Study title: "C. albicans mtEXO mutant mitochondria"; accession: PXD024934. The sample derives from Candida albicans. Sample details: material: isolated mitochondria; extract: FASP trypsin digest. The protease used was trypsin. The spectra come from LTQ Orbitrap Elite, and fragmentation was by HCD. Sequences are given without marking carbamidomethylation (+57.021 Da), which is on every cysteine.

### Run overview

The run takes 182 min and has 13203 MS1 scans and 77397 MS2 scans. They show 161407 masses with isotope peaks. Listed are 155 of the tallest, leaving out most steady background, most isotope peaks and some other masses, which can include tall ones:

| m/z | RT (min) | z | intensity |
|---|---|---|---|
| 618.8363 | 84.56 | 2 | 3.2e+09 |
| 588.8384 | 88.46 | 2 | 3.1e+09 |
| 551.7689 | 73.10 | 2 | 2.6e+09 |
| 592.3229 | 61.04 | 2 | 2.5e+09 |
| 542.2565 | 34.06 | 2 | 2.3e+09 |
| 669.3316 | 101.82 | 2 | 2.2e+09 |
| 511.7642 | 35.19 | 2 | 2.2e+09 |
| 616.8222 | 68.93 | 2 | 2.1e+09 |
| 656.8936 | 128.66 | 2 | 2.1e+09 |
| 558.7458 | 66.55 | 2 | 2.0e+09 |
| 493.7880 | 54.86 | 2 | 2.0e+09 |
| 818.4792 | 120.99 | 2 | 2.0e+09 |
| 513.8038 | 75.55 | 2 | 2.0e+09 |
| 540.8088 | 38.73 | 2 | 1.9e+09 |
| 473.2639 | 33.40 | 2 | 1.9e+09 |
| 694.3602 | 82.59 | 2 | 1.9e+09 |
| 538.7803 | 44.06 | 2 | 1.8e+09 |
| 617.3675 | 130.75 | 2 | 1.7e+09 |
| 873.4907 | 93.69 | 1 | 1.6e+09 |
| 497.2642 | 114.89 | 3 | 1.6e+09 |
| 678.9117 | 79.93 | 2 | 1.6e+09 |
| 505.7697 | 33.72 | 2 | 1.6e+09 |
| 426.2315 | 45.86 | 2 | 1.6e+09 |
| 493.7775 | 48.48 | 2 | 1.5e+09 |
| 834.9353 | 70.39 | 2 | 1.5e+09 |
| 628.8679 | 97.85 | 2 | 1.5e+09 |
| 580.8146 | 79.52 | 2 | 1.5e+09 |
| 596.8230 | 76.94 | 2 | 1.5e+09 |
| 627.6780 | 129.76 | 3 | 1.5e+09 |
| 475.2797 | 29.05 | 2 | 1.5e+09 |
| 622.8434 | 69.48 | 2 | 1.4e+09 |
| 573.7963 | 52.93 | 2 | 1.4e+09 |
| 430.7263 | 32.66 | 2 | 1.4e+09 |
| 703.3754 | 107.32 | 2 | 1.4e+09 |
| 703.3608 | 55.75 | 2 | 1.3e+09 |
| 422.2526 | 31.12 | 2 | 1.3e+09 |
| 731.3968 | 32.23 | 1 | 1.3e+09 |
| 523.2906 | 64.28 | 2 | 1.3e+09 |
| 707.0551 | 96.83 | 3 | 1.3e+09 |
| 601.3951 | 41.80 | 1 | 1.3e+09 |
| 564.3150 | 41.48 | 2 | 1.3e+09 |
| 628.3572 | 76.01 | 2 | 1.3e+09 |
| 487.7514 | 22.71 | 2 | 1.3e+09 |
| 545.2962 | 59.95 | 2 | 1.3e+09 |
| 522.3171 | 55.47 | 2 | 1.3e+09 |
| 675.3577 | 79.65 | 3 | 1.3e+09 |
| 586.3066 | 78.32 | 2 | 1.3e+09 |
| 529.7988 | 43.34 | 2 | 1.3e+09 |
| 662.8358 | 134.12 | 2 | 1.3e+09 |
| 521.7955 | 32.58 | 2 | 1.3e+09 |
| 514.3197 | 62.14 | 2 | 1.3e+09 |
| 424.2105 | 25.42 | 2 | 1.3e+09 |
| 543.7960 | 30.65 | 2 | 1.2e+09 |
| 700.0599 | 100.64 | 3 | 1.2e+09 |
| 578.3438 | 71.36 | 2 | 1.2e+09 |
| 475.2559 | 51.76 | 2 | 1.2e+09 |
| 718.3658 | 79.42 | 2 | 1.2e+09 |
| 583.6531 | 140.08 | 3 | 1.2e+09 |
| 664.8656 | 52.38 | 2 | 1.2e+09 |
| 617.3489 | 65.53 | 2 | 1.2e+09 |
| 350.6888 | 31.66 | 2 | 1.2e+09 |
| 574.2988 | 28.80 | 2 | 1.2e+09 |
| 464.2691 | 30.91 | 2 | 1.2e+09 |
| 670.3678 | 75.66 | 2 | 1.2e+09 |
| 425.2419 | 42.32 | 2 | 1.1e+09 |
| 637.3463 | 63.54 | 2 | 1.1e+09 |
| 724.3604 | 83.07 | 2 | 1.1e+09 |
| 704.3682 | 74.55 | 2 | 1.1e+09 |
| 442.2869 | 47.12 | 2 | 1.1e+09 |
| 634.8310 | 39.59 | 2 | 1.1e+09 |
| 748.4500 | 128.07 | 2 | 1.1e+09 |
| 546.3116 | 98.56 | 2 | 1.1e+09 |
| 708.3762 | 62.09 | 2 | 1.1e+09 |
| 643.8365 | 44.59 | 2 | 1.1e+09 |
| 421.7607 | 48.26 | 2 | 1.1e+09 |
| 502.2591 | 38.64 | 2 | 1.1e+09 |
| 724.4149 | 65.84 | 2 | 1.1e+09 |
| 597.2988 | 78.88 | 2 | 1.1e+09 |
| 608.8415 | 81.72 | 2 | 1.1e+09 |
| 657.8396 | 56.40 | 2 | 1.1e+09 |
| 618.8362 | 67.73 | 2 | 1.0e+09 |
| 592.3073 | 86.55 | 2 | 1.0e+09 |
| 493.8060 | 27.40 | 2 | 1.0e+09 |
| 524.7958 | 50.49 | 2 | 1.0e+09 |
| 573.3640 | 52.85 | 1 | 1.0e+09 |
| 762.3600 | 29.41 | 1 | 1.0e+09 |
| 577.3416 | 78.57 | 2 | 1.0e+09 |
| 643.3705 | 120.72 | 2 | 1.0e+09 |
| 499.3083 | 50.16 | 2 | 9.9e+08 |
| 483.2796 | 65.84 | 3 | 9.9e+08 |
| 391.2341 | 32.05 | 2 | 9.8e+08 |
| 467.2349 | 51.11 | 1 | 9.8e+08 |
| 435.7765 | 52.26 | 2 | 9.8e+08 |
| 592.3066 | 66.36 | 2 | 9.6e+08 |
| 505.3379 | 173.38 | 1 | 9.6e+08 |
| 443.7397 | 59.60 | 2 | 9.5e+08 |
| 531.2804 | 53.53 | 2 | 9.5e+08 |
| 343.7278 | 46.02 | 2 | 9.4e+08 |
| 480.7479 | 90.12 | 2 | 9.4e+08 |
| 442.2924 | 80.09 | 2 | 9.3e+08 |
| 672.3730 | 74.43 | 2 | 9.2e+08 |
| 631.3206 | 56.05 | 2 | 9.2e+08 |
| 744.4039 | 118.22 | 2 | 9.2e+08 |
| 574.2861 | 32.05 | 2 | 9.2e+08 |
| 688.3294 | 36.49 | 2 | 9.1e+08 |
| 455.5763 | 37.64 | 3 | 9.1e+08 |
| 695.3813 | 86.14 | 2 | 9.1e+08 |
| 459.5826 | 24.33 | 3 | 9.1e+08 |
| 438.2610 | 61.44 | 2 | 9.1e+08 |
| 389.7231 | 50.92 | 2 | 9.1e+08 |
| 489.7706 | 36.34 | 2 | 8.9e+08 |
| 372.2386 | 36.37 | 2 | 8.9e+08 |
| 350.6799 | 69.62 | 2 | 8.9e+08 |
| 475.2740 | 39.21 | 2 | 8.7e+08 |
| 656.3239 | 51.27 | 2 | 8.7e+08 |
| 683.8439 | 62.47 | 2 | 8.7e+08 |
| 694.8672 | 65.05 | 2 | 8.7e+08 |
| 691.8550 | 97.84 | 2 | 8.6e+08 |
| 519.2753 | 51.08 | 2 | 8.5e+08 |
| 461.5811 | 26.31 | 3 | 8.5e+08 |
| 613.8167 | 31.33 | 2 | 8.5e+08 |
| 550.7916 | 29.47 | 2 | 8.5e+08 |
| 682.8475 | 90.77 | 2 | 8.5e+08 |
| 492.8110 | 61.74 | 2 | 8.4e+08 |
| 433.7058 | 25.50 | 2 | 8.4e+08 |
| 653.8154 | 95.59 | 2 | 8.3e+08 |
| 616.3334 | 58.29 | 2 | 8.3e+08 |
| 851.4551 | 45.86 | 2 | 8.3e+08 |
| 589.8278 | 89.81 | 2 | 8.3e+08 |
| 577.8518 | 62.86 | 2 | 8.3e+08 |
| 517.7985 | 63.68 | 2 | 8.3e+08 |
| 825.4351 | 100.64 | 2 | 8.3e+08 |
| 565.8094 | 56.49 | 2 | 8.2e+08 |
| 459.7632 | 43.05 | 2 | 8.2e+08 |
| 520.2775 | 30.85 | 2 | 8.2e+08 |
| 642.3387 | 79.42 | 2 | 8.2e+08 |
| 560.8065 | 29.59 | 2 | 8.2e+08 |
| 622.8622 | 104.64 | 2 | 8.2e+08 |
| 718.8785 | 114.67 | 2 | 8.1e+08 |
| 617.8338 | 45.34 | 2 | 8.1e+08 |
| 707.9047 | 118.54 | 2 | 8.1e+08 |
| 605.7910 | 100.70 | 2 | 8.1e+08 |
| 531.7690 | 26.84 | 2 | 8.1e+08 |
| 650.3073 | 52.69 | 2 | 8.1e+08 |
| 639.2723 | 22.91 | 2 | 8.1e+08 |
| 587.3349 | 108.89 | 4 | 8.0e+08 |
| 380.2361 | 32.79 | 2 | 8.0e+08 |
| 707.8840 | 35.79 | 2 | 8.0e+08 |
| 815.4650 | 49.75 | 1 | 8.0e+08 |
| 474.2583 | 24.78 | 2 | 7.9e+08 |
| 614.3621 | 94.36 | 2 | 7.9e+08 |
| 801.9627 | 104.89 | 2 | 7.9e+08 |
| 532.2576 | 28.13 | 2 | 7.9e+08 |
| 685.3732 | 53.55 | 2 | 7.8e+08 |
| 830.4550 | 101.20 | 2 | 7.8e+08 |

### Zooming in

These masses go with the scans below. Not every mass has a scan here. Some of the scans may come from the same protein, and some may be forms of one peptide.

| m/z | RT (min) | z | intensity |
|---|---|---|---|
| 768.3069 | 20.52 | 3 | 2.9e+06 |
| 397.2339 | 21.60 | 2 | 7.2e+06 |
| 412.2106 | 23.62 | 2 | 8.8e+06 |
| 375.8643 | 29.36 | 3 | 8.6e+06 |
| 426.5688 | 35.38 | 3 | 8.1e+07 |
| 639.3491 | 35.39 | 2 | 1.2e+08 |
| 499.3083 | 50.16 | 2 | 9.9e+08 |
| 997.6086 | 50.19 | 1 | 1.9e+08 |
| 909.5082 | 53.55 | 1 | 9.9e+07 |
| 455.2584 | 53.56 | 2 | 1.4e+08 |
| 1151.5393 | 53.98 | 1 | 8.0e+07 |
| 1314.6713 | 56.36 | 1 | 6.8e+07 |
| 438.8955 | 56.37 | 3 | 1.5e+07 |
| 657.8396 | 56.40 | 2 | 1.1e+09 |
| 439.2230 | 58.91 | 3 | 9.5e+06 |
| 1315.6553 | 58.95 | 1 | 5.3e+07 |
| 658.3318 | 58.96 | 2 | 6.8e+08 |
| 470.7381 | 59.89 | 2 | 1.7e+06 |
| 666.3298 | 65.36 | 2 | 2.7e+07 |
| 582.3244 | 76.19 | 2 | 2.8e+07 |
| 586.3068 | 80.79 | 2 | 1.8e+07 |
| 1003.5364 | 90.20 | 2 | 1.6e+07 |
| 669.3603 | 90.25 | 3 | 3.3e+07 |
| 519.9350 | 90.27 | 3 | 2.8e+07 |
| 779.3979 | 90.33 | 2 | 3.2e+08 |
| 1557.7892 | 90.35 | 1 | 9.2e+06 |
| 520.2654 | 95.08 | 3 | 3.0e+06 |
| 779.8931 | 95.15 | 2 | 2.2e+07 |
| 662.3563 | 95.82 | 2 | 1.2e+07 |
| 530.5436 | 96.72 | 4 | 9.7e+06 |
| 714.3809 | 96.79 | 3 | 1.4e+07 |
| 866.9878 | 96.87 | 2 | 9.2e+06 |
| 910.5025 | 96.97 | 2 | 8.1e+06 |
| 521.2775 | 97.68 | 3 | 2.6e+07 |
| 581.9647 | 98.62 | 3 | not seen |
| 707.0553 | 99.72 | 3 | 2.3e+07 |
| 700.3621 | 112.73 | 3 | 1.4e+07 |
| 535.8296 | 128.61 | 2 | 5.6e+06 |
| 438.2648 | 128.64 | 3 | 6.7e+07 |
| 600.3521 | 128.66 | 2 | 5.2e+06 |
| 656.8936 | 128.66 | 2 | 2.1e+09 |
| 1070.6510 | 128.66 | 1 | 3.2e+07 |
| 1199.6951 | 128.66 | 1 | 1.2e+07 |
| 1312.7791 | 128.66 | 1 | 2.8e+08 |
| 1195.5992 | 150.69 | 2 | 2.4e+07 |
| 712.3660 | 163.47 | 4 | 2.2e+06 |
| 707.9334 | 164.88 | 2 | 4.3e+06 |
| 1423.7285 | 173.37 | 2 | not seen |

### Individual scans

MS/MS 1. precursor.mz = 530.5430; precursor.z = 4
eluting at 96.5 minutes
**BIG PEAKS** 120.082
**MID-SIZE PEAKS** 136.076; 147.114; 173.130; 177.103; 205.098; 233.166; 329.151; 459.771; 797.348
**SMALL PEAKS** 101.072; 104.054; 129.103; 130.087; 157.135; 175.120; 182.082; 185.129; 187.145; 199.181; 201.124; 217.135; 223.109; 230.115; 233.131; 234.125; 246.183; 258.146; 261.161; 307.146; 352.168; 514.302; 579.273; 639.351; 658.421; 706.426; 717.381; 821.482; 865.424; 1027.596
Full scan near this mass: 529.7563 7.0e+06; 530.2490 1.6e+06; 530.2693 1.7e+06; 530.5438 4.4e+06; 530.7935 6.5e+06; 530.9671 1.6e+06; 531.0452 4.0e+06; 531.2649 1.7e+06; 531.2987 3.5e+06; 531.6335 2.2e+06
Ranking:
1. IADSGLTALSYTQELRPGVK: 90%
Fragment annotation: {"136.076": "Imm-Y", "147.114": "y1", "129.103": "y1-H2O", "639.351": "y11²⁺", "130.087": "y1-NH3", "101.072": "Imm-Q", "157.135": "a2", "246.183": "y2", "1027.596": "y9", "185.129": "b2", "514.302": "y9²⁺"}

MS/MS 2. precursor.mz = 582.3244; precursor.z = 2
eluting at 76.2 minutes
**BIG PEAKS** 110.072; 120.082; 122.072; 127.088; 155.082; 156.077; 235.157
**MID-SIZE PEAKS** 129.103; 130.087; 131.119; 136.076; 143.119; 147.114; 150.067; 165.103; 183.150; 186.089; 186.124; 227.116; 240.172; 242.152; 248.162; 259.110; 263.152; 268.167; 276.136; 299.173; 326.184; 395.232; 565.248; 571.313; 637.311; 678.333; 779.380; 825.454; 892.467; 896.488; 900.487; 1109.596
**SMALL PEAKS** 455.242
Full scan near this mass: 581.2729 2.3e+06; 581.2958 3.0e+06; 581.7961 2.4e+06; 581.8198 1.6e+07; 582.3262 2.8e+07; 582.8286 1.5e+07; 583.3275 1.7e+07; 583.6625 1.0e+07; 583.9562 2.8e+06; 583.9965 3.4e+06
Ranking:
1. GPIATADLVVAH: 99%
Fragment annotation: {"155.082": "b2", "127.088": "a2", "156.077": "y1", "110.072": "Imm-H", "227.116": "y2", "268.167": "b3", "326.184": "y3", "240.172": "a3", "896.488": "y9", "825.454": "y8"}

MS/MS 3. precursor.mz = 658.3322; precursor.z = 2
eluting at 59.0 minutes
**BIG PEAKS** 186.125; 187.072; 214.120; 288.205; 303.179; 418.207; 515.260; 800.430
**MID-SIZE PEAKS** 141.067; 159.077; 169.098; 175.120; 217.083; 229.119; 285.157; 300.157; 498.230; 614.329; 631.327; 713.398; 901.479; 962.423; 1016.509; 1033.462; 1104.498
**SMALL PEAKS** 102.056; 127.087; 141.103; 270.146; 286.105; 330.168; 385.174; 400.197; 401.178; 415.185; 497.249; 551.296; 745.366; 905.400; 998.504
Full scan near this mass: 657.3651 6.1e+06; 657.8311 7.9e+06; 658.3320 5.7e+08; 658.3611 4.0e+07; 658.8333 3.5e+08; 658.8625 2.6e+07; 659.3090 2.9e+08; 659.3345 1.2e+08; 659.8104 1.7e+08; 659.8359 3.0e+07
Ranking:
1. GELDTSVVPN[Deamidated]GAR: 99%
Fragment annotation: {"515.260": "y5", "303.179": "y3", "187.072": "b2", "418.207": "y4", "800.430": "y8", "901.479": "y9", "713.398": "y7", "614.329": "y6", "159.077": "a2", "1016.509": "y10", "175.120": "y1", "217.083": "DT internal", "229.119": "LD internal", "498.230": "y5-NH3", "300.157": "b3", "330.168": "LDT internal", "998.504": "y10-H2O", "401.178": "y4-NH3", "415.185": "b4", "400.197": "y4-H2O", "102.056": "Imm-E"}

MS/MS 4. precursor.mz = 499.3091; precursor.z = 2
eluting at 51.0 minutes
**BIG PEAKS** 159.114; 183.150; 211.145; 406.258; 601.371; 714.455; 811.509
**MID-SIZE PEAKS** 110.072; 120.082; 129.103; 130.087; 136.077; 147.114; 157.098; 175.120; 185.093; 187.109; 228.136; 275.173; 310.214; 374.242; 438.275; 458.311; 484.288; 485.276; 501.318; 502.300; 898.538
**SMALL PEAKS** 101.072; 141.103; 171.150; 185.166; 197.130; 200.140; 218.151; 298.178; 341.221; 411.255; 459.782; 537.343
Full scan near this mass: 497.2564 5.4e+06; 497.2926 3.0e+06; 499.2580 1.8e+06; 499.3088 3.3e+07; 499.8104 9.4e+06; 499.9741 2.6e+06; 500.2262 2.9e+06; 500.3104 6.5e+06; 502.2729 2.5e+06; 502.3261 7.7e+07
Ranking:
1. VSPLVQVGAK: 99%
Fragment annotation: {"601.371": "y6", "183.150": "PL-CO internal", "406.258": "y8²⁺", "714.455": "y7", "159.114": "a2", "211.145": "PL internal", "811.509": "y8", "374.242": "y4", "129.103": "y1-H2O", "187.109": "b2", "502.300": "y5", "147.114": "y1", "275.173": "y3", "438.275": "PLVQ internal", "130.087": "y1-NH3", "228.136": "VQ internal", "157.098": "VG internal", "485.276": "y5-NH3", "310.214": "PLV internal", "185.093": "SP internal", "898.538": "y9", "341.221": "LVQ internal", "537.343": "PLVQV internal", "218.151": "y2", "200.140": "y2-H2O", "101.072": "Imm-Q", "298.178": "SPL internal"}

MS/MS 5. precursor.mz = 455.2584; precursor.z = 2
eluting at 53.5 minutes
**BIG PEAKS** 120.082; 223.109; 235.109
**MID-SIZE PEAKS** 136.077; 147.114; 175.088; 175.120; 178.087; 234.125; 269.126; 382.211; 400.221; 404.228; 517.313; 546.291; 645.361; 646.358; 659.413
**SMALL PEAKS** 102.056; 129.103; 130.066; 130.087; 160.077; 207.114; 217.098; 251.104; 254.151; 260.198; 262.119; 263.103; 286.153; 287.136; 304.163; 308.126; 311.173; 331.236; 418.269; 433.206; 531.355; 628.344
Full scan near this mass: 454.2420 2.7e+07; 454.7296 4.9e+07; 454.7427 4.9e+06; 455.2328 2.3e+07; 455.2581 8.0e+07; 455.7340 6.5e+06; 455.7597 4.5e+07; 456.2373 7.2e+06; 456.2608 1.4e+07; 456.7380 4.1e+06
Ranking:
1. SYGALSAIK: 99%
Fragment annotation: {"223.109": "a2", "136.077": "Imm-Y", "659.413": "y7", "147.114": "y1", "260.198": "y2", "129.103": "y1-H2O", "418.269": "y4", "251.104": "b2", "130.087": "y1-NH3", "531.355": "y5", "308.126": "b3", "331.236": "y3"}

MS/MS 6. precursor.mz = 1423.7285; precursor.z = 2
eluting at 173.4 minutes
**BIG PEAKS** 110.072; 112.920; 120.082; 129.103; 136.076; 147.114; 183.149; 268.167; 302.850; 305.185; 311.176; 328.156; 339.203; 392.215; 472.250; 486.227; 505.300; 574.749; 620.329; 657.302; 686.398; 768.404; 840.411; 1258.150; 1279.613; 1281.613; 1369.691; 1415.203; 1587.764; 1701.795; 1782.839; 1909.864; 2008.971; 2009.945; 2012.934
Ranking:
1. GPIATADLVVAHDGFTAGAELGYDISSAK: 90%
Fragment annotation: {"136.076": "Imm-Y", "147.114": "y1", "2008.971": "y20", "1415.203": "precursor-NH3²⁺", "1909.864": "y19", "129.103": "y1-H2O", "505.300": "y5", "392.215": "y4", "120.082": "Imm-F", "1701.795": "y17", "840.411": "y8", "339.203": "b4", "1281.613": "y13", "110.072": "Imm-H", "305.185": "y3", "268.167": "b3", "620.329": "y6"}

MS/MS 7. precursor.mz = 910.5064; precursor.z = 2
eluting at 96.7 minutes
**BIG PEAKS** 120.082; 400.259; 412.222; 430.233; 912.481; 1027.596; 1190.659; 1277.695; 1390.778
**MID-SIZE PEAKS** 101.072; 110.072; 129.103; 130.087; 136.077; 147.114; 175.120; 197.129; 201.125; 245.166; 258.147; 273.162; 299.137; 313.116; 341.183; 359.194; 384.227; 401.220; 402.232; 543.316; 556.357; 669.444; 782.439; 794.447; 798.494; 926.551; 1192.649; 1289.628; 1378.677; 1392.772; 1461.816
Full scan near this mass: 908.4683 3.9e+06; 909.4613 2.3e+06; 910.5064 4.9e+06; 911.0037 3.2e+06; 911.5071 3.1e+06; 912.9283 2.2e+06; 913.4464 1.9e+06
Ranking:
1. SGLTALSYTQELRPGVK: 99%
Fragment annotation: {"1277.695": "y11", "1190.659": "y10", "412.222": "b5-H2O", "1027.596": "y9", "1390.778": "y12", "430.233": "b5", "400.259": "y4", "136.077": "Imm-Y", "129.103": "y1-H2O", "258.147": "b3", "341.183": "b4-H2O", "147.114": "y1", "101.072": "Imm-Q", "1461.816": "y13", "669.444": "y6", "201.125": "LS internal", "359.194": "b4", "556.357": "y5", "926.551": "y8", "798.494": "y7", "130.087": "y1-NH3", "543.316": "b6"}

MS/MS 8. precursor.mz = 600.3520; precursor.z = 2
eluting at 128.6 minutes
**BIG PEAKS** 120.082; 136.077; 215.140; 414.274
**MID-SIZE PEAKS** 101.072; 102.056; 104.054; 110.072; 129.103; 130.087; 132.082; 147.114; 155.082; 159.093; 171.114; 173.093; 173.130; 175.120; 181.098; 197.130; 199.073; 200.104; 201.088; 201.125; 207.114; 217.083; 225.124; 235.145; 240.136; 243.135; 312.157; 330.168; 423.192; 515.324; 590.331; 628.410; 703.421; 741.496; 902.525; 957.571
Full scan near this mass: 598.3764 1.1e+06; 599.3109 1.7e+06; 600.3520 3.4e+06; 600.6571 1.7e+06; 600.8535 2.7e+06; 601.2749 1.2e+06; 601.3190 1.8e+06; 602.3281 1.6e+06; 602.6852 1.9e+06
Ranking:
1. ELSELLTPGLK: 99%
Fragment annotation: {"215.140": "a2", "414.274": "y4", "102.056": "a1", "129.103": "y1-H2O", "147.114": "y1", "957.571": "y9", "515.324": "y5", "130.087": "y1-NH3", "628.410": "y6", "243.135": "b2", "312.157": "b3-H2O", "741.496": "y7", "330.168": "b3", "225.124": "b2-H2O"}

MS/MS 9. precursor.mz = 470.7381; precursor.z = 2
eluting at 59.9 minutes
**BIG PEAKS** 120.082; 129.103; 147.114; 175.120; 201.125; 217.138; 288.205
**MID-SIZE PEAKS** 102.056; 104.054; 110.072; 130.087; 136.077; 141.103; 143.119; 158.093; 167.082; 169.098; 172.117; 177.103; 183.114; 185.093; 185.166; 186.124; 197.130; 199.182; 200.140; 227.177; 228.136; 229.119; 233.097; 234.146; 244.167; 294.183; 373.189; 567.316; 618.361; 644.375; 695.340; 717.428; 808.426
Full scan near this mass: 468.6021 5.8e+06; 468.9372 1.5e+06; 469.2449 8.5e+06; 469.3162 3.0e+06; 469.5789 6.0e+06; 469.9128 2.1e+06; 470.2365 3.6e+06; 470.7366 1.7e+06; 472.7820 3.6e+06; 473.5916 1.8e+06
Ranking:
1. MIEYDLR as its M+1 isotope: 95%
Fragment annotation: {"217.138": "a2", "288.205": "y2", "175.120": "y1", "695.340": "y5", "136.077": "Imm-Y", "104.054": "Imm-M", "102.056": "Imm-E", "158.093": "y1-NH3", "808.426": "y6"}

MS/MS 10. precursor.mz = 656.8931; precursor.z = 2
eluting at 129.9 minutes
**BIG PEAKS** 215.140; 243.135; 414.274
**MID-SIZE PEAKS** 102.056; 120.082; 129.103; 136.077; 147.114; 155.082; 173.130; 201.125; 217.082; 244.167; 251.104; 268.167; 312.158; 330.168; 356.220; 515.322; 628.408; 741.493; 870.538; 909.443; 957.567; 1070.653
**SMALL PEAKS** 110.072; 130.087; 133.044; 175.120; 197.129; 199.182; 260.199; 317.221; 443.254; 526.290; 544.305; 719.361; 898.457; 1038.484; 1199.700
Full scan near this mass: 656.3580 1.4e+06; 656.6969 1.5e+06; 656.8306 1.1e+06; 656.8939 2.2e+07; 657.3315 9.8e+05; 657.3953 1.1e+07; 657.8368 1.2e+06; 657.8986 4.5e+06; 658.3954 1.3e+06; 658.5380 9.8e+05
Relative to scan 8, this peptide measures about 113.08 Da heavier. The two peak together, so the shorter may have broken off the longer in the ion source. Shared peaks include that scan's y1, y4, y5, y6, y7 and y9. Shifted by that mass: scan 8's b2 to 356.220 (b3 here), b3 to 443.254 (b4 here).
Ranking:
1. IELSELLTPGLK: 99%
Fragment annotation: {"414.274": "y4", "243.135": "b2", "215.140": "a2", "515.322": "y5", "957.567": "y9", "1070.653": "y10", "330.168": "ELS internal", "102.056": "Imm-E", "741.493": "y7", "628.408": "y6", "147.114": "y1", "129.103": "y1-H2O", "312.158": "ELS-H2O internal", "870.538": "y8", "201.125": "LS internal", "155.082": "PG internal", "268.167": "PGL internal", "217.082": "SE internal", "173.130": "LS-CO internal", "356.220": "b3", "443.254": "b4", "317.221": "y3", "130.087": "y1-NH3", "260.199": "y2", "1199.700": "y11"}

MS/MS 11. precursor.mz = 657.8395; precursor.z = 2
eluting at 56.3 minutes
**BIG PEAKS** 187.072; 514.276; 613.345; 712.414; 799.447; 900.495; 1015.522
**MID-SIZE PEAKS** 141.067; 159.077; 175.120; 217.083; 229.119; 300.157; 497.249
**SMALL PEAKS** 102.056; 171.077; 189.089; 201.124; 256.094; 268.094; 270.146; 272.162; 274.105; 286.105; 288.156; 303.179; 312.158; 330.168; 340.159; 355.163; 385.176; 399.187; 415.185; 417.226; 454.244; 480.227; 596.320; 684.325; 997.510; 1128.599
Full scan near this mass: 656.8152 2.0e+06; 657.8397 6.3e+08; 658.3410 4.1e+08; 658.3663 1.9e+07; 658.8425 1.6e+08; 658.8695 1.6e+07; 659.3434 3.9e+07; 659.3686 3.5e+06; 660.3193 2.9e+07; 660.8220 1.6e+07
Against scan 3, the neutral mass is about 0.99 Da lighter. Recurring here: scan 3's b2, b3, b4, y1 and y3. Shifted by that mass: scan 3's y4 to 417.226, y5 to 514.276, y6 to 613.345, y7 to 712.414, y8 to 799.447.
Ranking:
1. GELDTSVVPNGAR: 99%
Fragment annotation: {"514.276": "y5", "613.345": "y6", "799.447": "y8", "187.072": "b2", "1015.522": "y10", "900.495": "y9", "712.414": "y7", "159.077": "a2", "497.249": "y5-NH3", "217.083": "DT internal", "229.119": "LD internal", "300.157": "b3", "175.120": "y1", "330.168": "LDT internal", "1128.599": "y11", "102.056": "Imm-E", "415.185": "b4", "997.510": "y10-H2O", "270.146": "TSV-H2O internal", "189.089": "TS internal", "312.158": "LDT-H2O internal", "303.179": "y3", "201.124": "LD-CO internal", "171.077": "TS-H2O internal", "288.156": "TSV internal", "684.325": "b7-H2O", "417.226": "y4", "272.162": "a3", "596.320": "y6-NH3"}

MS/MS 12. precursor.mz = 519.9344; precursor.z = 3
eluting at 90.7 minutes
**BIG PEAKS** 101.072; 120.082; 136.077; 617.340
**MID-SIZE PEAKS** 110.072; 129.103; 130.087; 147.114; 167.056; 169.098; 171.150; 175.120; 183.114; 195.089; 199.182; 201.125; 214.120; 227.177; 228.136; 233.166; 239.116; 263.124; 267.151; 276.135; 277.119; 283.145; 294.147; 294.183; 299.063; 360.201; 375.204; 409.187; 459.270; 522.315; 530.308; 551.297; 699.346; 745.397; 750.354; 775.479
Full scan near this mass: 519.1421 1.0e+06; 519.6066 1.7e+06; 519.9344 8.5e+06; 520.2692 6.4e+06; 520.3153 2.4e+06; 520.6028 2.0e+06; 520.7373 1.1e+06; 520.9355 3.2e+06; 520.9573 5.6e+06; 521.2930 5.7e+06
Ranking:
1. LNFFYQQSAVNAR: 99%
Fragment annotation: {"120.082": "Imm-F", "136.077": "Imm-Y", "101.072": "Imm-Q", "617.340": "y6", "228.136": "b2", "459.270": "y4", "530.308": "y5", "175.120": "y1", "360.201": "y3", "375.204": "b3", "745.397": "y7", "214.120": "VN internal", "409.187": "NFF internal"}

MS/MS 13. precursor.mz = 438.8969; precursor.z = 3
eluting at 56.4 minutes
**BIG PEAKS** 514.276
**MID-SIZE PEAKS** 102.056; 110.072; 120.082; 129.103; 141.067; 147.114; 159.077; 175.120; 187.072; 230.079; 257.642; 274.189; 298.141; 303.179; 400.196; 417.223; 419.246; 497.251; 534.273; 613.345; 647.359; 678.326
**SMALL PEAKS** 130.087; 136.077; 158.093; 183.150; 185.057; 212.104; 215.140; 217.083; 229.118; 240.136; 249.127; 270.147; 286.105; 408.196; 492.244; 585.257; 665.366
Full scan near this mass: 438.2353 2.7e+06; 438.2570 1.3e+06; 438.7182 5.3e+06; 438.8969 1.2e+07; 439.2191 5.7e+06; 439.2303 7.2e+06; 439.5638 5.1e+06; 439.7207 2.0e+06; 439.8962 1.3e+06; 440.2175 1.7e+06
The same neutral mass as scan 11, at another charge and at about the same time. Shared peaks include that scan's b2, y1, y3, y4, y5 and y6.
Ranking:
1. GELDTSVVPNGAR: 99%
Fragment annotation: {"514.276": "y5", "175.120": "y1", "417.223": "y4", "257.642": "y5²⁺", "159.077": "a2", "187.072": "b2", "497.251": "y5-NH3", "102.056": "Imm-E", "400.196": "y4-NH3", "303.179": "y3", "613.345": "y6", "158.093": "y1-NH3", "217.083": "DT internal", "229.118": "LD internal", "212.104": "PN internal", "249.127": "y5-NH3²⁺", "585.257": "b6-H2O"}

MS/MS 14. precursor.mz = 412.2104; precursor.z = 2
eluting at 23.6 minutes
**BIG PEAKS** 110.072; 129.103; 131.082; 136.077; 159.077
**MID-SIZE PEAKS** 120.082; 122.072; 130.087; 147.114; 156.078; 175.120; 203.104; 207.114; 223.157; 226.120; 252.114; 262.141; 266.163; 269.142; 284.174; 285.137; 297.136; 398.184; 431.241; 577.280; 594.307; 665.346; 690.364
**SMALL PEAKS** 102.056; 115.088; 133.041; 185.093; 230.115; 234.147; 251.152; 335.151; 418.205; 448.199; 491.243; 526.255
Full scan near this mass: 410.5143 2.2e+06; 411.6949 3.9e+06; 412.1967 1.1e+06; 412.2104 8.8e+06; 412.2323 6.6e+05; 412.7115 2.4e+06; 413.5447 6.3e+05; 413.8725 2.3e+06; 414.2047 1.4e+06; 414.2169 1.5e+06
Ranking:
1. SAAYFHK: 99%
Fragment annotation: {"131.082": "a2", "110.072": "Imm-H", "129.103": "y1-H2O", "159.077": "b2", "136.077": "Imm-Y", "284.174": "y2", "130.087": "y1-NH3", "147.114": "y1", "120.082": "Imm-F", "665.346": "y5", "285.137": "FH internal", "266.163": "y2-H2O", "431.241": "y3", "594.307": "y4", "577.280": "y4-NH3", "448.199": "YFH internal", "230.115": "b3"}

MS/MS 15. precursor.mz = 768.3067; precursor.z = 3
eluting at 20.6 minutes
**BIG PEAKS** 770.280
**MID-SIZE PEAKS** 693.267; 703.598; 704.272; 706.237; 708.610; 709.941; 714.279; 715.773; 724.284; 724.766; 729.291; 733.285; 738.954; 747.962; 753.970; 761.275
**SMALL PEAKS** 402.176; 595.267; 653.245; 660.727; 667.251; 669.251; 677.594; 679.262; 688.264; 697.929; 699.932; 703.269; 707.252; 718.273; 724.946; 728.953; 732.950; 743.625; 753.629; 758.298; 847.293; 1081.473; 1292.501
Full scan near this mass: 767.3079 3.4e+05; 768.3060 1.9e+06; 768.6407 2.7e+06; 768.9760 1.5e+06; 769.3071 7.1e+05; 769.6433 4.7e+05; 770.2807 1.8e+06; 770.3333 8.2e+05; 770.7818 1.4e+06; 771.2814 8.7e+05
Ranking: no reliable match

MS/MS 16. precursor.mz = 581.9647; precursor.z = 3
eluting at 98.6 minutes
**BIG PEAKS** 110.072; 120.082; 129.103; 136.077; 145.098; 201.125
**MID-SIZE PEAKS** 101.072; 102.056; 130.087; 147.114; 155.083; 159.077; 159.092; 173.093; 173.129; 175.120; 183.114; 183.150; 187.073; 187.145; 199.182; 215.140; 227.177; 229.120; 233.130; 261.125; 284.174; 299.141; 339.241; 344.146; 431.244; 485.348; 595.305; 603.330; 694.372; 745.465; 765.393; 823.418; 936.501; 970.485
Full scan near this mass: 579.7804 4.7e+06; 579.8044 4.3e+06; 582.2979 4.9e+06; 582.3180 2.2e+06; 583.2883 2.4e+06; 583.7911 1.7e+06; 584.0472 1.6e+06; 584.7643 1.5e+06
Relative to scan 14, this peptide measures about 920.47 Da heavier. The peaks in common include scan 14's y1, y2 and y3.
Ranking:
1. TATSNLSVFSAAYFHK: 90%
Fragment annotation: {"136.077": "Imm-Y", "120.082": "Imm-F", "110.072": "Imm-H", "145.098": "a2", "201.125": "LS internal", "129.103": "y1-H2O", "173.093": "b2", "147.114": "y1", "284.174": "y2", "970.485": "y8", "130.087": "y1-NH3", "823.418": "y7", "173.129": "LS-CO internal", "183.114": "LS-H2O internal", "159.077": "SA internal", "431.244": "y3", "155.083": "b2-H2O"}

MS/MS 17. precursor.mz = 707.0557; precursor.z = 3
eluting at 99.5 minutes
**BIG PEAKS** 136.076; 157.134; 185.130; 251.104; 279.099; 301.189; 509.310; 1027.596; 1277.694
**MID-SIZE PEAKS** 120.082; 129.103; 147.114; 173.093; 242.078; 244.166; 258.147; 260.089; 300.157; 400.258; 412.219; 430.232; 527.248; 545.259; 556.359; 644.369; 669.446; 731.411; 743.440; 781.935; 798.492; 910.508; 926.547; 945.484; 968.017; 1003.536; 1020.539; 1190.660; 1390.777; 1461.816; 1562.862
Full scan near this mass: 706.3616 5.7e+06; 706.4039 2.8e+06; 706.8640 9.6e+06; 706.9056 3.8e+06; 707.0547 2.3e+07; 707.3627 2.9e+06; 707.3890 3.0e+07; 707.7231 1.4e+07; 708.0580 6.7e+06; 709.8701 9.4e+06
The same neutral mass as scan 1, in a different charge state, but 3 min later. Recurring here: that scan's b2, y1 and y9.
Ranking:
1. IADSGLTALSYTQELRPGVK: 99%
Fragment annotation: {"157.134": "a2", "1277.694": "y11", "251.104": "SY internal", "185.130": "b2", "136.076": "Imm-Y", "1027.596": "y9", "400.258": "y4", "781.935": "y14²⁺", "1190.660": "y10", "1390.777": "y12", "147.114": "y1", "968.017": "y18²⁺", "300.157": "b3", "129.103": "y1-H2O", "926.547": "y8", "1003.536": "y19²⁺", "1461.816": "y13", "556.359": "y5", "910.508": "y17²⁺", "731.411": "y13²⁺", "260.089": "DSG internal", "1562.862": "y14", "798.492": "y7", "669.446": "y6", "173.093": "TA internal", "242.078": "DSG-H2O internal", "258.147": "SGL internal"}

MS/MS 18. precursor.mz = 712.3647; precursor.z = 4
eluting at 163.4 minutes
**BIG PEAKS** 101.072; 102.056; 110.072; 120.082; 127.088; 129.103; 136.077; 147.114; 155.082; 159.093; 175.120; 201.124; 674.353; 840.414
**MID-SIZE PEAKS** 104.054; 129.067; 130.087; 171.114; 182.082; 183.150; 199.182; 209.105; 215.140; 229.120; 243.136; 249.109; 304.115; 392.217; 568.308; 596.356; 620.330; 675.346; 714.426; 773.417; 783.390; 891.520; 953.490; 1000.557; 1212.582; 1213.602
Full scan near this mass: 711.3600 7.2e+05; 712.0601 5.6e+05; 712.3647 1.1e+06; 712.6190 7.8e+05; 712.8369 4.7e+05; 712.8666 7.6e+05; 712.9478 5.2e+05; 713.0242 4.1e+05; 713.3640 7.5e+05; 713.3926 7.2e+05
Same neutral mass as scan 6, in a different charge state, but 10 min earlier. Shared peaks include scan 6's y1, y4, y6 and y8.
Ranking:
1. GPIATADLVVAHDGFTAGAELGYDISSAK: 90%
Fragment annotation: {"120.082": "Imm-F", "136.077": "Imm-Y", "840.414": "y8", "155.082": "b2", "129.103": "y1-H2O", "110.072": "Imm-H", "101.072": "AG-CO internal", "102.056": "Imm-E", "147.114": "y1", "127.088": "a2", "201.124": "y2-NH3", "209.105": "AH internal", "392.217": "y4", "783.390": "y7", "129.067": "AG internal", "215.140": "EL-CO internal", "953.490": "y9", "243.136": "EL internal", "130.087": "y1-NH3", "620.330": "y6", "229.120": "DL internal", "171.114": "VA internal"}

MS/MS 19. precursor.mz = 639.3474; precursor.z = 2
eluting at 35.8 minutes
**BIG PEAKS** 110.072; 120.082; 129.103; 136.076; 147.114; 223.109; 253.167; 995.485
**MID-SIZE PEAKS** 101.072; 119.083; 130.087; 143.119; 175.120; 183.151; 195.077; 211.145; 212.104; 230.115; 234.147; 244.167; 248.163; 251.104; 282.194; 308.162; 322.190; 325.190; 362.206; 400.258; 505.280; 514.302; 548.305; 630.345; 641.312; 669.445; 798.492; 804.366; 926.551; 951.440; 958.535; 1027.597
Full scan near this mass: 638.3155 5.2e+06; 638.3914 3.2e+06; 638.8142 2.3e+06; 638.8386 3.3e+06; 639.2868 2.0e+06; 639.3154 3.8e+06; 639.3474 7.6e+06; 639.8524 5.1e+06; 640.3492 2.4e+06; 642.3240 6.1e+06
Compared with scan 7, this peptide measures about 542.32 Da lighter. The peaks in common include scan 7's y1, y4, y6, y7, y8 and y9.
Ranking:
1. SYTQELRPGVK: 99%
Fragment annotation: {"223.109": "a2", "129.103": "y1-H2O", "147.114": "y1", "136.076": "Imm-Y", "1027.597": "y9", "251.104": "b2", "130.087": "y1-NH3", "798.492": "y7", "926.551": "y8", "212.104": "TQ-H2O internal", "669.445": "y6", "400.258": "y4", "514.302": "y9²⁺", "230.115": "TQ internal", "630.345": "precursor-H2O²⁺", "101.072": "Imm-Q"}

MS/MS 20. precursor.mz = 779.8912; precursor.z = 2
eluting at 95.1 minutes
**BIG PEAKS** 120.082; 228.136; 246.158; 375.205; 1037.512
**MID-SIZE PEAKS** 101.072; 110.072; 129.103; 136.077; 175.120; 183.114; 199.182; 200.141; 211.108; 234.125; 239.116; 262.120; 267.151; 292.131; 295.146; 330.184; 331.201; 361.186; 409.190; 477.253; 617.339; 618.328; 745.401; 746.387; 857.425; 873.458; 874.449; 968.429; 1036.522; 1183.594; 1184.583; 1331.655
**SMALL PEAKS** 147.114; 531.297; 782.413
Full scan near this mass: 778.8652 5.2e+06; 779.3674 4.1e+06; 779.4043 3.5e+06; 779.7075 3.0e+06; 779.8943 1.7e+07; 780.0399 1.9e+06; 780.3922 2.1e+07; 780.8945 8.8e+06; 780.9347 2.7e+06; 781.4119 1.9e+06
Compared with scan 12, this peptide measures about 0.99 Da heavier. Recurring here: scan 12's b2, b3 and y1. Moved by the same mass: scan 12's y3 to 361.186, y5 to 531.297, y6 to 618.328, y7 to 746.387.
Ranking:
1. LNFFYQQSAVN[Deamidated]AR: 99%
Fragment annotation: {"246.158": "y2", "228.136": "b2", "120.082": "Imm-F", "1037.512": "y9", "375.205": "b3", "874.449": "y8", "136.077": "Imm-Y", "175.120": "y1", "361.186": "y3", "1184.583": "y10", "618.328": "y6", "746.387": "y7", "267.151": "FF-CO internal", "211.108": "b2-NH3", "295.146": "FF internal", "409.190": "NFF internal", "200.141": "a2", "101.072": "Imm-Q", "1331.655": "y11", "262.120": "NF internal", "234.125": "NF-CO internal", "857.425": "y8-NH3", "292.131": "YQ internal", "531.297": "y5"}

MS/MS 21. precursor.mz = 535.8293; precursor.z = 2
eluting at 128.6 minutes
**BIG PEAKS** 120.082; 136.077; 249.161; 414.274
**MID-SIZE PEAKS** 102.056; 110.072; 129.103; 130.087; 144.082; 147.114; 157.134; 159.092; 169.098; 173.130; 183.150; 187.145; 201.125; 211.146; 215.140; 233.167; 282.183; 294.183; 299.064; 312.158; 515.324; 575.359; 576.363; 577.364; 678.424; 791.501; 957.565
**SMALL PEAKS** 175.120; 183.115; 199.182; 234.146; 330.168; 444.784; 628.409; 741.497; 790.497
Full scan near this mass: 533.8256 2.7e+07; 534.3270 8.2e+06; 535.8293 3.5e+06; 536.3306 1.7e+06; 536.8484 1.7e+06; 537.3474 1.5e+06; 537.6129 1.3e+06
Against scan 8, the neutral mass is about 129.05 Da lighter. Recurring here: scan 8's y1, y4, y5, y6, y7 and y9. Shifted by that mass: that scan's b3 to 201.125 (b2 here).
Ranking:
1. LSELLTPGLK: 99%
Fragment annotation: {"249.161": "y5-H2O²⁺", "414.274": "y4", "129.103": "y1-H2O", "147.114": "y1", "173.130": "a2", "102.056": "Imm-E", "201.125": "b2", "515.324": "y5", "130.087": "y1-NH3", "312.158": "b3-H2O", "957.565": "y9", "330.168": "b3", "183.115": "b2-H2O", "628.409": "y6", "741.497": "y7"}

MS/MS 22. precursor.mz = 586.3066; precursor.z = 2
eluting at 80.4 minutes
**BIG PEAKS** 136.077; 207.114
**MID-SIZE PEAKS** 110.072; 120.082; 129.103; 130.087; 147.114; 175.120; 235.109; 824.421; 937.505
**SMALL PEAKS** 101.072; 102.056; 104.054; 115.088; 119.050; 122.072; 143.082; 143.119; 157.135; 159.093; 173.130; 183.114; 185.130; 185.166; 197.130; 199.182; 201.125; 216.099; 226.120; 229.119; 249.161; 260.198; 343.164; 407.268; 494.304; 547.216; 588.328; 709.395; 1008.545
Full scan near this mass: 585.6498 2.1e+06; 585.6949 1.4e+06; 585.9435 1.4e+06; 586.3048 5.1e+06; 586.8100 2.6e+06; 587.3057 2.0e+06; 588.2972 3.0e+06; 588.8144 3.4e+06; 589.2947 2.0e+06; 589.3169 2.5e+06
Ranking:
1. YALDNTSFIK: 99%
Fragment annotation: {"136.077": "Imm-Y", "207.114": "a2", "235.109": "b2", "120.082": "Imm-F", "129.103": "y1-H2O", "147.114": "y1", "824.421": "y7", "937.505": "y8", "130.087": "y1-NH3", "201.125": "LD-CO internal", "157.135": "AL-CO internal", "1008.545": "y9", "709.395": "y6", "260.198": "y2", "229.119": "LD internal", "216.099": "NT internal", "185.130": "AL internal", "494.304": "y4", "407.268": "y3", "343.164": "LDN internal"}

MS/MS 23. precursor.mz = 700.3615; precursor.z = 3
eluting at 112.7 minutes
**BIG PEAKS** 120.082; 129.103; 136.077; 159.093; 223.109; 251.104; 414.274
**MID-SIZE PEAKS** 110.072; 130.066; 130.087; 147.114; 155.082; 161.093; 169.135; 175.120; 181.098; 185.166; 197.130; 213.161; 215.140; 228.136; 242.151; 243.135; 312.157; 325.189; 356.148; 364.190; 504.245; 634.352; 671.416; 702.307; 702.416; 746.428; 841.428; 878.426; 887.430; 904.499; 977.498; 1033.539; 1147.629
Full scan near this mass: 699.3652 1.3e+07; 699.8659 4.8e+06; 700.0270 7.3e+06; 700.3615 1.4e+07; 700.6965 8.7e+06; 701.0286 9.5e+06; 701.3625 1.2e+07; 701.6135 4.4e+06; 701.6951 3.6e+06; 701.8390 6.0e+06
Ranking:
1. LQAQPTMAPVYPEEPTALAA as its M+1 isotope: 35%
2. VPGEEDGVVHPNSQGHISIK: 15%
More than one sequence is compatible with the scan.
Fragment annotation for the first candidate: {"136.077": "Imm-Y", "242.151": "b2", "161.093": "y2", "841.428": "b8"}

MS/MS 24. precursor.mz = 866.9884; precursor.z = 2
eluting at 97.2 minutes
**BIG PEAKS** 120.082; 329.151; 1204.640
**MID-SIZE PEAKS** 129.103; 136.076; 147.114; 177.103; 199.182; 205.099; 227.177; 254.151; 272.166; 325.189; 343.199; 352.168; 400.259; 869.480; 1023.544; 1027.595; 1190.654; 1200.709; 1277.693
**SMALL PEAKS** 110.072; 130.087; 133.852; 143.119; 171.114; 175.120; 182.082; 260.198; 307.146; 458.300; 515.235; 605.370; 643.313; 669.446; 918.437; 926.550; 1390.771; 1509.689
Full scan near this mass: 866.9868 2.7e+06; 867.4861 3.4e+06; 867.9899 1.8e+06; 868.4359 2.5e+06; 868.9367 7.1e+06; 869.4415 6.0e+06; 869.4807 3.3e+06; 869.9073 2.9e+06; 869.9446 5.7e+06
Against scan 7, this peptide measures about 87.04 Da lighter. Shared peaks include scan 7's y1, y4, y6, y8, y9, y10, y11 and y12. Shifted by that mass: that scan's b3 to 171.114 (b2 here), b4 to 272.166 (b3 here), b5 to 343.199 (b4 here).
Ranking:
1. GLTALSYTQELRPGVK: 99%
Fragment annotation: {"1277.693": "y11", "325.189": "b4-H2O", "129.103": "y1-H2O", "254.151": "b3-H2O", "136.076": "Imm-Y", "147.114": "y1", "272.166": "b3", "1027.595": "y9", "343.199": "b4", "1190.654": "y10", "400.259": "y4", "143.119": "a2", "1390.771": "y12", "171.114": "b2", "130.087": "y1-NH3", "669.446": "y6", "926.550": "y8"}

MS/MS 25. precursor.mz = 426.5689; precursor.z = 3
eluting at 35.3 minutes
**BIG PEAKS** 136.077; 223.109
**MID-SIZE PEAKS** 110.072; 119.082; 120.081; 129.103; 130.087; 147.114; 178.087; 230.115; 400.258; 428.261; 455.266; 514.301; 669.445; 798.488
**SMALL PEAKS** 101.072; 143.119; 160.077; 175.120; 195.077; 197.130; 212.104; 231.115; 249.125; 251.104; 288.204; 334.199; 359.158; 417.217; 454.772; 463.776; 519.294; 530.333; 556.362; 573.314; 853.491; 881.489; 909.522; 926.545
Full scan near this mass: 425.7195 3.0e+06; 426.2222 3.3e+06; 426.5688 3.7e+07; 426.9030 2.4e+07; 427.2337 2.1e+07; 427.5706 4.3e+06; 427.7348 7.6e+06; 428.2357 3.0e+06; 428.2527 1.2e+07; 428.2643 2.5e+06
Same neutral mass as scan 19, at another charge and at about the same time. Recurring here: scan 19's b2, y1, y4, y6, y7, y8 and y9²⁺.
Ranking:
1. SYTQELRPGVK: 99%
Fragment annotation: {"223.109": "a2", "136.077": "Imm-Y", "798.488": "y7", "129.103": "y1-H2O", "147.114": "y1", "130.087": "y1-NH3", "514.301": "y9²⁺", "230.115": "TQ internal", "669.445": "y6", "455.266": "y8-NH3²⁺", "400.258": "y4", "251.104": "b2", "454.772": "y8-H2O²⁺", "463.776": "y8²⁺", "101.072": "Imm-Q", "556.362": "y5", "909.522": "y8-NH3", "212.104": "TQ-H2O internal", "926.545": "y8", "359.158": "TQE internal"}

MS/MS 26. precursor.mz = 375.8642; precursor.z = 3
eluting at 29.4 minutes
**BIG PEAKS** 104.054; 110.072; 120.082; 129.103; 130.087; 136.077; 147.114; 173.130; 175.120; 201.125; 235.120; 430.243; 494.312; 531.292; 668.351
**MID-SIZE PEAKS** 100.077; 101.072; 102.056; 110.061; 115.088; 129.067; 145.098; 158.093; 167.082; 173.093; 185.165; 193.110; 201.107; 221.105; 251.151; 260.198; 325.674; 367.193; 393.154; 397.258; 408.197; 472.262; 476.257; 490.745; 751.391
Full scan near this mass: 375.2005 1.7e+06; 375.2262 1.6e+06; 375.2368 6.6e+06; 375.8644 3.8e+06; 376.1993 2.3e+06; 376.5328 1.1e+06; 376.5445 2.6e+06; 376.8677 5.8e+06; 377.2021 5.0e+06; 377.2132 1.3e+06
Ranking: unassigned

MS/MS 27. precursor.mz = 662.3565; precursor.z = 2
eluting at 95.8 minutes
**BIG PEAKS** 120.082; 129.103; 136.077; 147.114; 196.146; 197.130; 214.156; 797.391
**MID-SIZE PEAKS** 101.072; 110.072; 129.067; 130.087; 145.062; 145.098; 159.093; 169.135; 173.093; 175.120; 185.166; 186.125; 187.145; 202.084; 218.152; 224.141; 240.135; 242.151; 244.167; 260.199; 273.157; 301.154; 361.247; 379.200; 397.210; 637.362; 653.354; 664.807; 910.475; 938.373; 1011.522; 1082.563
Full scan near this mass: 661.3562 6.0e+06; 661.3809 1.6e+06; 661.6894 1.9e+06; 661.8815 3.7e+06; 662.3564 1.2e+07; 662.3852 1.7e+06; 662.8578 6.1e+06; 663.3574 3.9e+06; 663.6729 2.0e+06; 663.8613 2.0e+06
Ranking:
1. QIATICFETLK: 99%
Fragment annotation: {"129.103": "y1-H2O", "214.156": "a2", "120.082": "Imm-F", "147.114": "y1", "797.391": "y6", "1082.563": "y9", "130.087": "y1-NH3", "653.354": "precursor-H2O²⁺", "224.141": "b2-H2O", "361.247": "y3", "101.072": "a1", "910.475": "y7", "242.151": "b2", "1011.522": "y8", "260.199": "y2", "145.098": "AT-CO internal", "637.362": "y5", "173.093": "AT internal", "397.210": "b4-NH3"}

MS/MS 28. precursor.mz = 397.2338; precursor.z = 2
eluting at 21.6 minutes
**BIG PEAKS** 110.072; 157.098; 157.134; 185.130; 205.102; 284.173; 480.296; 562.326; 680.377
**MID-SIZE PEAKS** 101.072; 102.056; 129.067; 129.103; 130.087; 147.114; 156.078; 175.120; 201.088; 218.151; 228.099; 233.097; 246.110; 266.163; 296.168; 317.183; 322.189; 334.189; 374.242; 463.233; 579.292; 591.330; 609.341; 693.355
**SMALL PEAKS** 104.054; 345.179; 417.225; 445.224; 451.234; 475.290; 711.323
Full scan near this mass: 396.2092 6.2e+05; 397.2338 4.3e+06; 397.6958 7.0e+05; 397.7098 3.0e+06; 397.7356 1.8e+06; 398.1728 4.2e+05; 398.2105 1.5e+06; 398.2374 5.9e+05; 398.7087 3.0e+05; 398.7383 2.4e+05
Ranking:
1. LAEPVHK: 99%
Fragment annotation: {"157.134": "a2", "284.173": "y2", "110.072": "Imm-H", "480.296": "y4", "185.130": "b2", "680.377": "y6", "129.103": "y1-H2O", "266.163": "y2-H2O", "591.330": "y5-H2O", "147.114": "y1", "130.087": "y1-NH3", "609.341": "y5", "102.056": "Imm-E", "296.168": "y5-H2O²⁺", "201.088": "AE internal", "463.233": "EPVH internal", "334.189": "PVH internal"}

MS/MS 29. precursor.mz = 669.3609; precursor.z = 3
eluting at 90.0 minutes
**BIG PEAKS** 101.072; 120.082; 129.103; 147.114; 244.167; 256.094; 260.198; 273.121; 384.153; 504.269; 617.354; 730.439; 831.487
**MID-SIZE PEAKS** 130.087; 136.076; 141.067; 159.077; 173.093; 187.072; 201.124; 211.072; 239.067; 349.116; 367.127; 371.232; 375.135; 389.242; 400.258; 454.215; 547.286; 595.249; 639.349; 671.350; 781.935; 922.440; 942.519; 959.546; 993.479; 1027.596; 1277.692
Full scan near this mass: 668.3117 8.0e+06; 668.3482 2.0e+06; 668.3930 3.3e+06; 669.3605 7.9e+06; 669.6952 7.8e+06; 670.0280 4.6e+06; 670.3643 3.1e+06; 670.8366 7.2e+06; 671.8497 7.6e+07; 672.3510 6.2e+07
Against scan 1, the neutral mass is about 113.08 Da lighter. The peaks in common include that scan's y1, y9 and y11²⁺.
Ranking:
1. ADSGLTALSYTQELRPGVK: 90%
Fragment annotation: {"147.114": "y1", "256.094": "b3-H2O", "129.103": "y1-H2O", "101.072": "Imm-Q", "136.076": "Imm-Y", "187.072": "b2", "130.087": "y1-NH3", "781.935": "y14²⁺", "159.077": "a2", "1277.692": "y11", "1027.596": "y9", "639.349": "y11²⁺", "400.258": "y4"}

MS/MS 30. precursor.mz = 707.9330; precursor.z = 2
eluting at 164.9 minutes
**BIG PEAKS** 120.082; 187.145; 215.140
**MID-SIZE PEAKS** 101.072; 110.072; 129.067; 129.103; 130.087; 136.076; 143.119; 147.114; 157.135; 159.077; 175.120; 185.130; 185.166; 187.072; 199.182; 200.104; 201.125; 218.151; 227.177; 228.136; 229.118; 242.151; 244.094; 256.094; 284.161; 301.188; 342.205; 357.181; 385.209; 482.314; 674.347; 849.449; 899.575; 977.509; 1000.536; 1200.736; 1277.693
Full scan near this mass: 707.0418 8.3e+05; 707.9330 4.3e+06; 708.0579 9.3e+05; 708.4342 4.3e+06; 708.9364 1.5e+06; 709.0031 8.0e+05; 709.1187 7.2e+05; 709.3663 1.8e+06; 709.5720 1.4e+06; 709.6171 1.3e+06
Ranking:
1. TISTILQDLLVAK: 90%
Fragment annotation: {"187.145": "a2", "215.140": "b2", "129.103": "y1-H2O", "101.072": "Imm-Q", "147.114": "y1", "130.087": "y1-NH3", "201.125": "y2-NH3", "1200.736": "y11", "385.209": "b4-H2O", "284.161": "b3-H2O", "218.151": "y2"}

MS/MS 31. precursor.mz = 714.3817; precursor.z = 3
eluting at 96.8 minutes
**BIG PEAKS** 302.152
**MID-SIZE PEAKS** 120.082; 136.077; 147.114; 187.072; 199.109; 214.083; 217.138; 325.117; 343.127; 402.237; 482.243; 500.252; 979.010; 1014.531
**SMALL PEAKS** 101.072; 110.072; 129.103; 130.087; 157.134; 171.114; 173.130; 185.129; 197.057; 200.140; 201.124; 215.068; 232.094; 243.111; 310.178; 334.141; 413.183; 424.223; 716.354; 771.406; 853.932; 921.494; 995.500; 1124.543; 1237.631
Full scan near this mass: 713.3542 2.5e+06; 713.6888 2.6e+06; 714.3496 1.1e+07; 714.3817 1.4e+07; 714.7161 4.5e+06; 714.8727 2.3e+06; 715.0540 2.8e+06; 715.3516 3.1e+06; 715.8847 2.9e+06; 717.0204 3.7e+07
Ranking:
1. IADSGLTALSYTQELRPGVK, carrying a sodium ion in place of a proton (+21.982 Da) at an undetermined site: 40%
Fragment annotation: {"1014.531": "y19²⁺", "979.010": "y18²⁺", "136.077": "Imm-Y", "147.114": "y1", "129.103": "y1-H2O", "157.134": "a2", "101.072": "Imm-Q", "921.494": "y17²⁺", "185.129": "b2", "130.087": "y1-NH3"}

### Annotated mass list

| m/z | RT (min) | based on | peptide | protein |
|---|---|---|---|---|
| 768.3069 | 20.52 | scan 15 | unknown | - |
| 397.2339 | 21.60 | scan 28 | LAEPVHK | POR1 |
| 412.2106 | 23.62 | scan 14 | SAAYFHK | POR1 |
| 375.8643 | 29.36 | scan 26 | unknown | - |
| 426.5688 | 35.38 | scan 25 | SYTQELRPGVK | POR1 |
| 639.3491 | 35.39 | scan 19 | SYTQELRPGVK | POR1 |
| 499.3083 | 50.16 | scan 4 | VSPLVQVGAK | POR1 |
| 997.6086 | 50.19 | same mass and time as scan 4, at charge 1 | VSPLVQVGAK | POR1 |
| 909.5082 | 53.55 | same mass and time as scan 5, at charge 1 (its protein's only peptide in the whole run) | SYGALSAIK | TIM17 (rests on one peptide) |
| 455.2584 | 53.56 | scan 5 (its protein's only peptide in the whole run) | SYGALSAIK | TIM17 (rests on one peptide) |
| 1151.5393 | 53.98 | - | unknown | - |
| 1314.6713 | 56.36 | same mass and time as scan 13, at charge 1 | GELDTSVVPNGAR | POR1 |
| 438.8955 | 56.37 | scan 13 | GELDTSVVPNGAR | POR1 |
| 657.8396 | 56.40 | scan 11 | GELDTSVVPNGAR | POR1 |
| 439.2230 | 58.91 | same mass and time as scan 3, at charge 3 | GELDTSVVPN[Deamidated]GAR | POR1 |
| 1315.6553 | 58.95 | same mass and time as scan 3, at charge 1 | GELDTSVVPN[Deamidated]GAR | POR1 |
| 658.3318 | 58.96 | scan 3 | GELDTSVVPN[Deamidated]GAR | POR1 |
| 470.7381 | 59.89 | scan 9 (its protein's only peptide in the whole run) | MIEYDLR as its M+1 isotope | SET2 (rests on one peptide) |
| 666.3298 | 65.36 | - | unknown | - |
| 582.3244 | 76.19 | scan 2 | GPIATADLVVAH | POR1 |
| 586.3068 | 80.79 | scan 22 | YALDNTSFIK | POR1 |
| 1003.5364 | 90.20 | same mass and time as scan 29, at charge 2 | ADSGLTALSYTQELRPGVK | POR1 |
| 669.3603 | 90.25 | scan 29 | ADSGLTALSYTQELRPGVK | POR1 |
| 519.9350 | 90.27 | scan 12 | LNFFYQQSAVNAR | POR1 |
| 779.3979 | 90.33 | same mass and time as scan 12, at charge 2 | LNFFYQQSAVNAR | POR1 |
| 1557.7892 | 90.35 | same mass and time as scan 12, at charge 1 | LNFFYQQSAVNAR | POR1 |
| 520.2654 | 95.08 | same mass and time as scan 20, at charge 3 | LNFFYQQSAVN[Deamidated]AR | POR1 |
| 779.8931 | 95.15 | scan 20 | LNFFYQQSAVN[Deamidated]AR | POR1 |
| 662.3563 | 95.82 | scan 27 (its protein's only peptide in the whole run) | QIATICFETLK | CLA4 (rests on one peptide) |
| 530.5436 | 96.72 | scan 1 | IADSGLTALSYTQELRPGVK | POR1 |
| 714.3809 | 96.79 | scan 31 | IADSGLTALSYTQELRPGVK with a sodium ion in place of a proton (+21.982 Da) (unlocalised) (only a guess) | POR1, if the peptide is right |
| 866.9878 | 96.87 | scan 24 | GLTALSYTQELRPGVK | POR1 |
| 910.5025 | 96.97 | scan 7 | SGLTALSYTQELRPGVK | POR1 |
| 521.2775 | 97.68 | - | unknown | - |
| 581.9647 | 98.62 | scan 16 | TATSNLSVFSAAYFHK | POR1 |
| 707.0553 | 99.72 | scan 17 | IADSGLTALSYTQELRPGVK | POR1 |
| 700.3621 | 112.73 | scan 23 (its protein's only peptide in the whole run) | LQAQPTMAPVYPEEPTALAA as its M+1 isotope (only a guess) | TIM17, if the peptide is right (rests on one peptide) |
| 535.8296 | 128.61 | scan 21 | LSELLTPGLK | POR1 |
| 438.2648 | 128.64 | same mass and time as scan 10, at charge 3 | IELSELLTPGLK | POR1 |
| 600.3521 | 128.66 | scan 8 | ELSELLTPGLK | POR1 |
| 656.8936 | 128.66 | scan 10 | IELSELLTPGLK | POR1 |
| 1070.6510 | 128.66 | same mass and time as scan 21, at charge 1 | LSELLTPGLK | POR1 |
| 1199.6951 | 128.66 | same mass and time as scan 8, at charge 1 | ELSELLTPGLK | POR1 |
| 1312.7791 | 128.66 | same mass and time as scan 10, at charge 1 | IELSELLTPGLK | POR1 |
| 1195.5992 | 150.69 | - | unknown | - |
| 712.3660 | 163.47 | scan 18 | GPIATADLVVAHDGFTAGAELGYDISSAK | POR1 |
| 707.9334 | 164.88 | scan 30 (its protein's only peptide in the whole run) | TISTILQDLLVAK | SET2 (rests on one peptide) |
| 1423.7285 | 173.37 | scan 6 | GPIATADLVVAHDGFTAGAELGYDISSAK | POR1 |

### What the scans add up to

- Scans 1, 2, 3, 4, 6, 7, 8, 10, 11, 12, 13, 14, 16, 17, 18, 19, 20, 21, 22, 24, 25, 28 and 29: 17 peptides of Mitochondrial outer membrane protein porin (POR1, P83781). These scans cover residues 84-108, 112-124, 132-160, 180-205, 224-233, 236-255 and 267-273 of its 282 residues. Scan 31 may belong here too.
- Scans 9 and 30: 2 peptides of Histone-lysine N-methyltransferase, H3 lysine-36 specific (SET2, Q59XV0). These scans cover residues 185-191 and 392-404 of its 844 residues.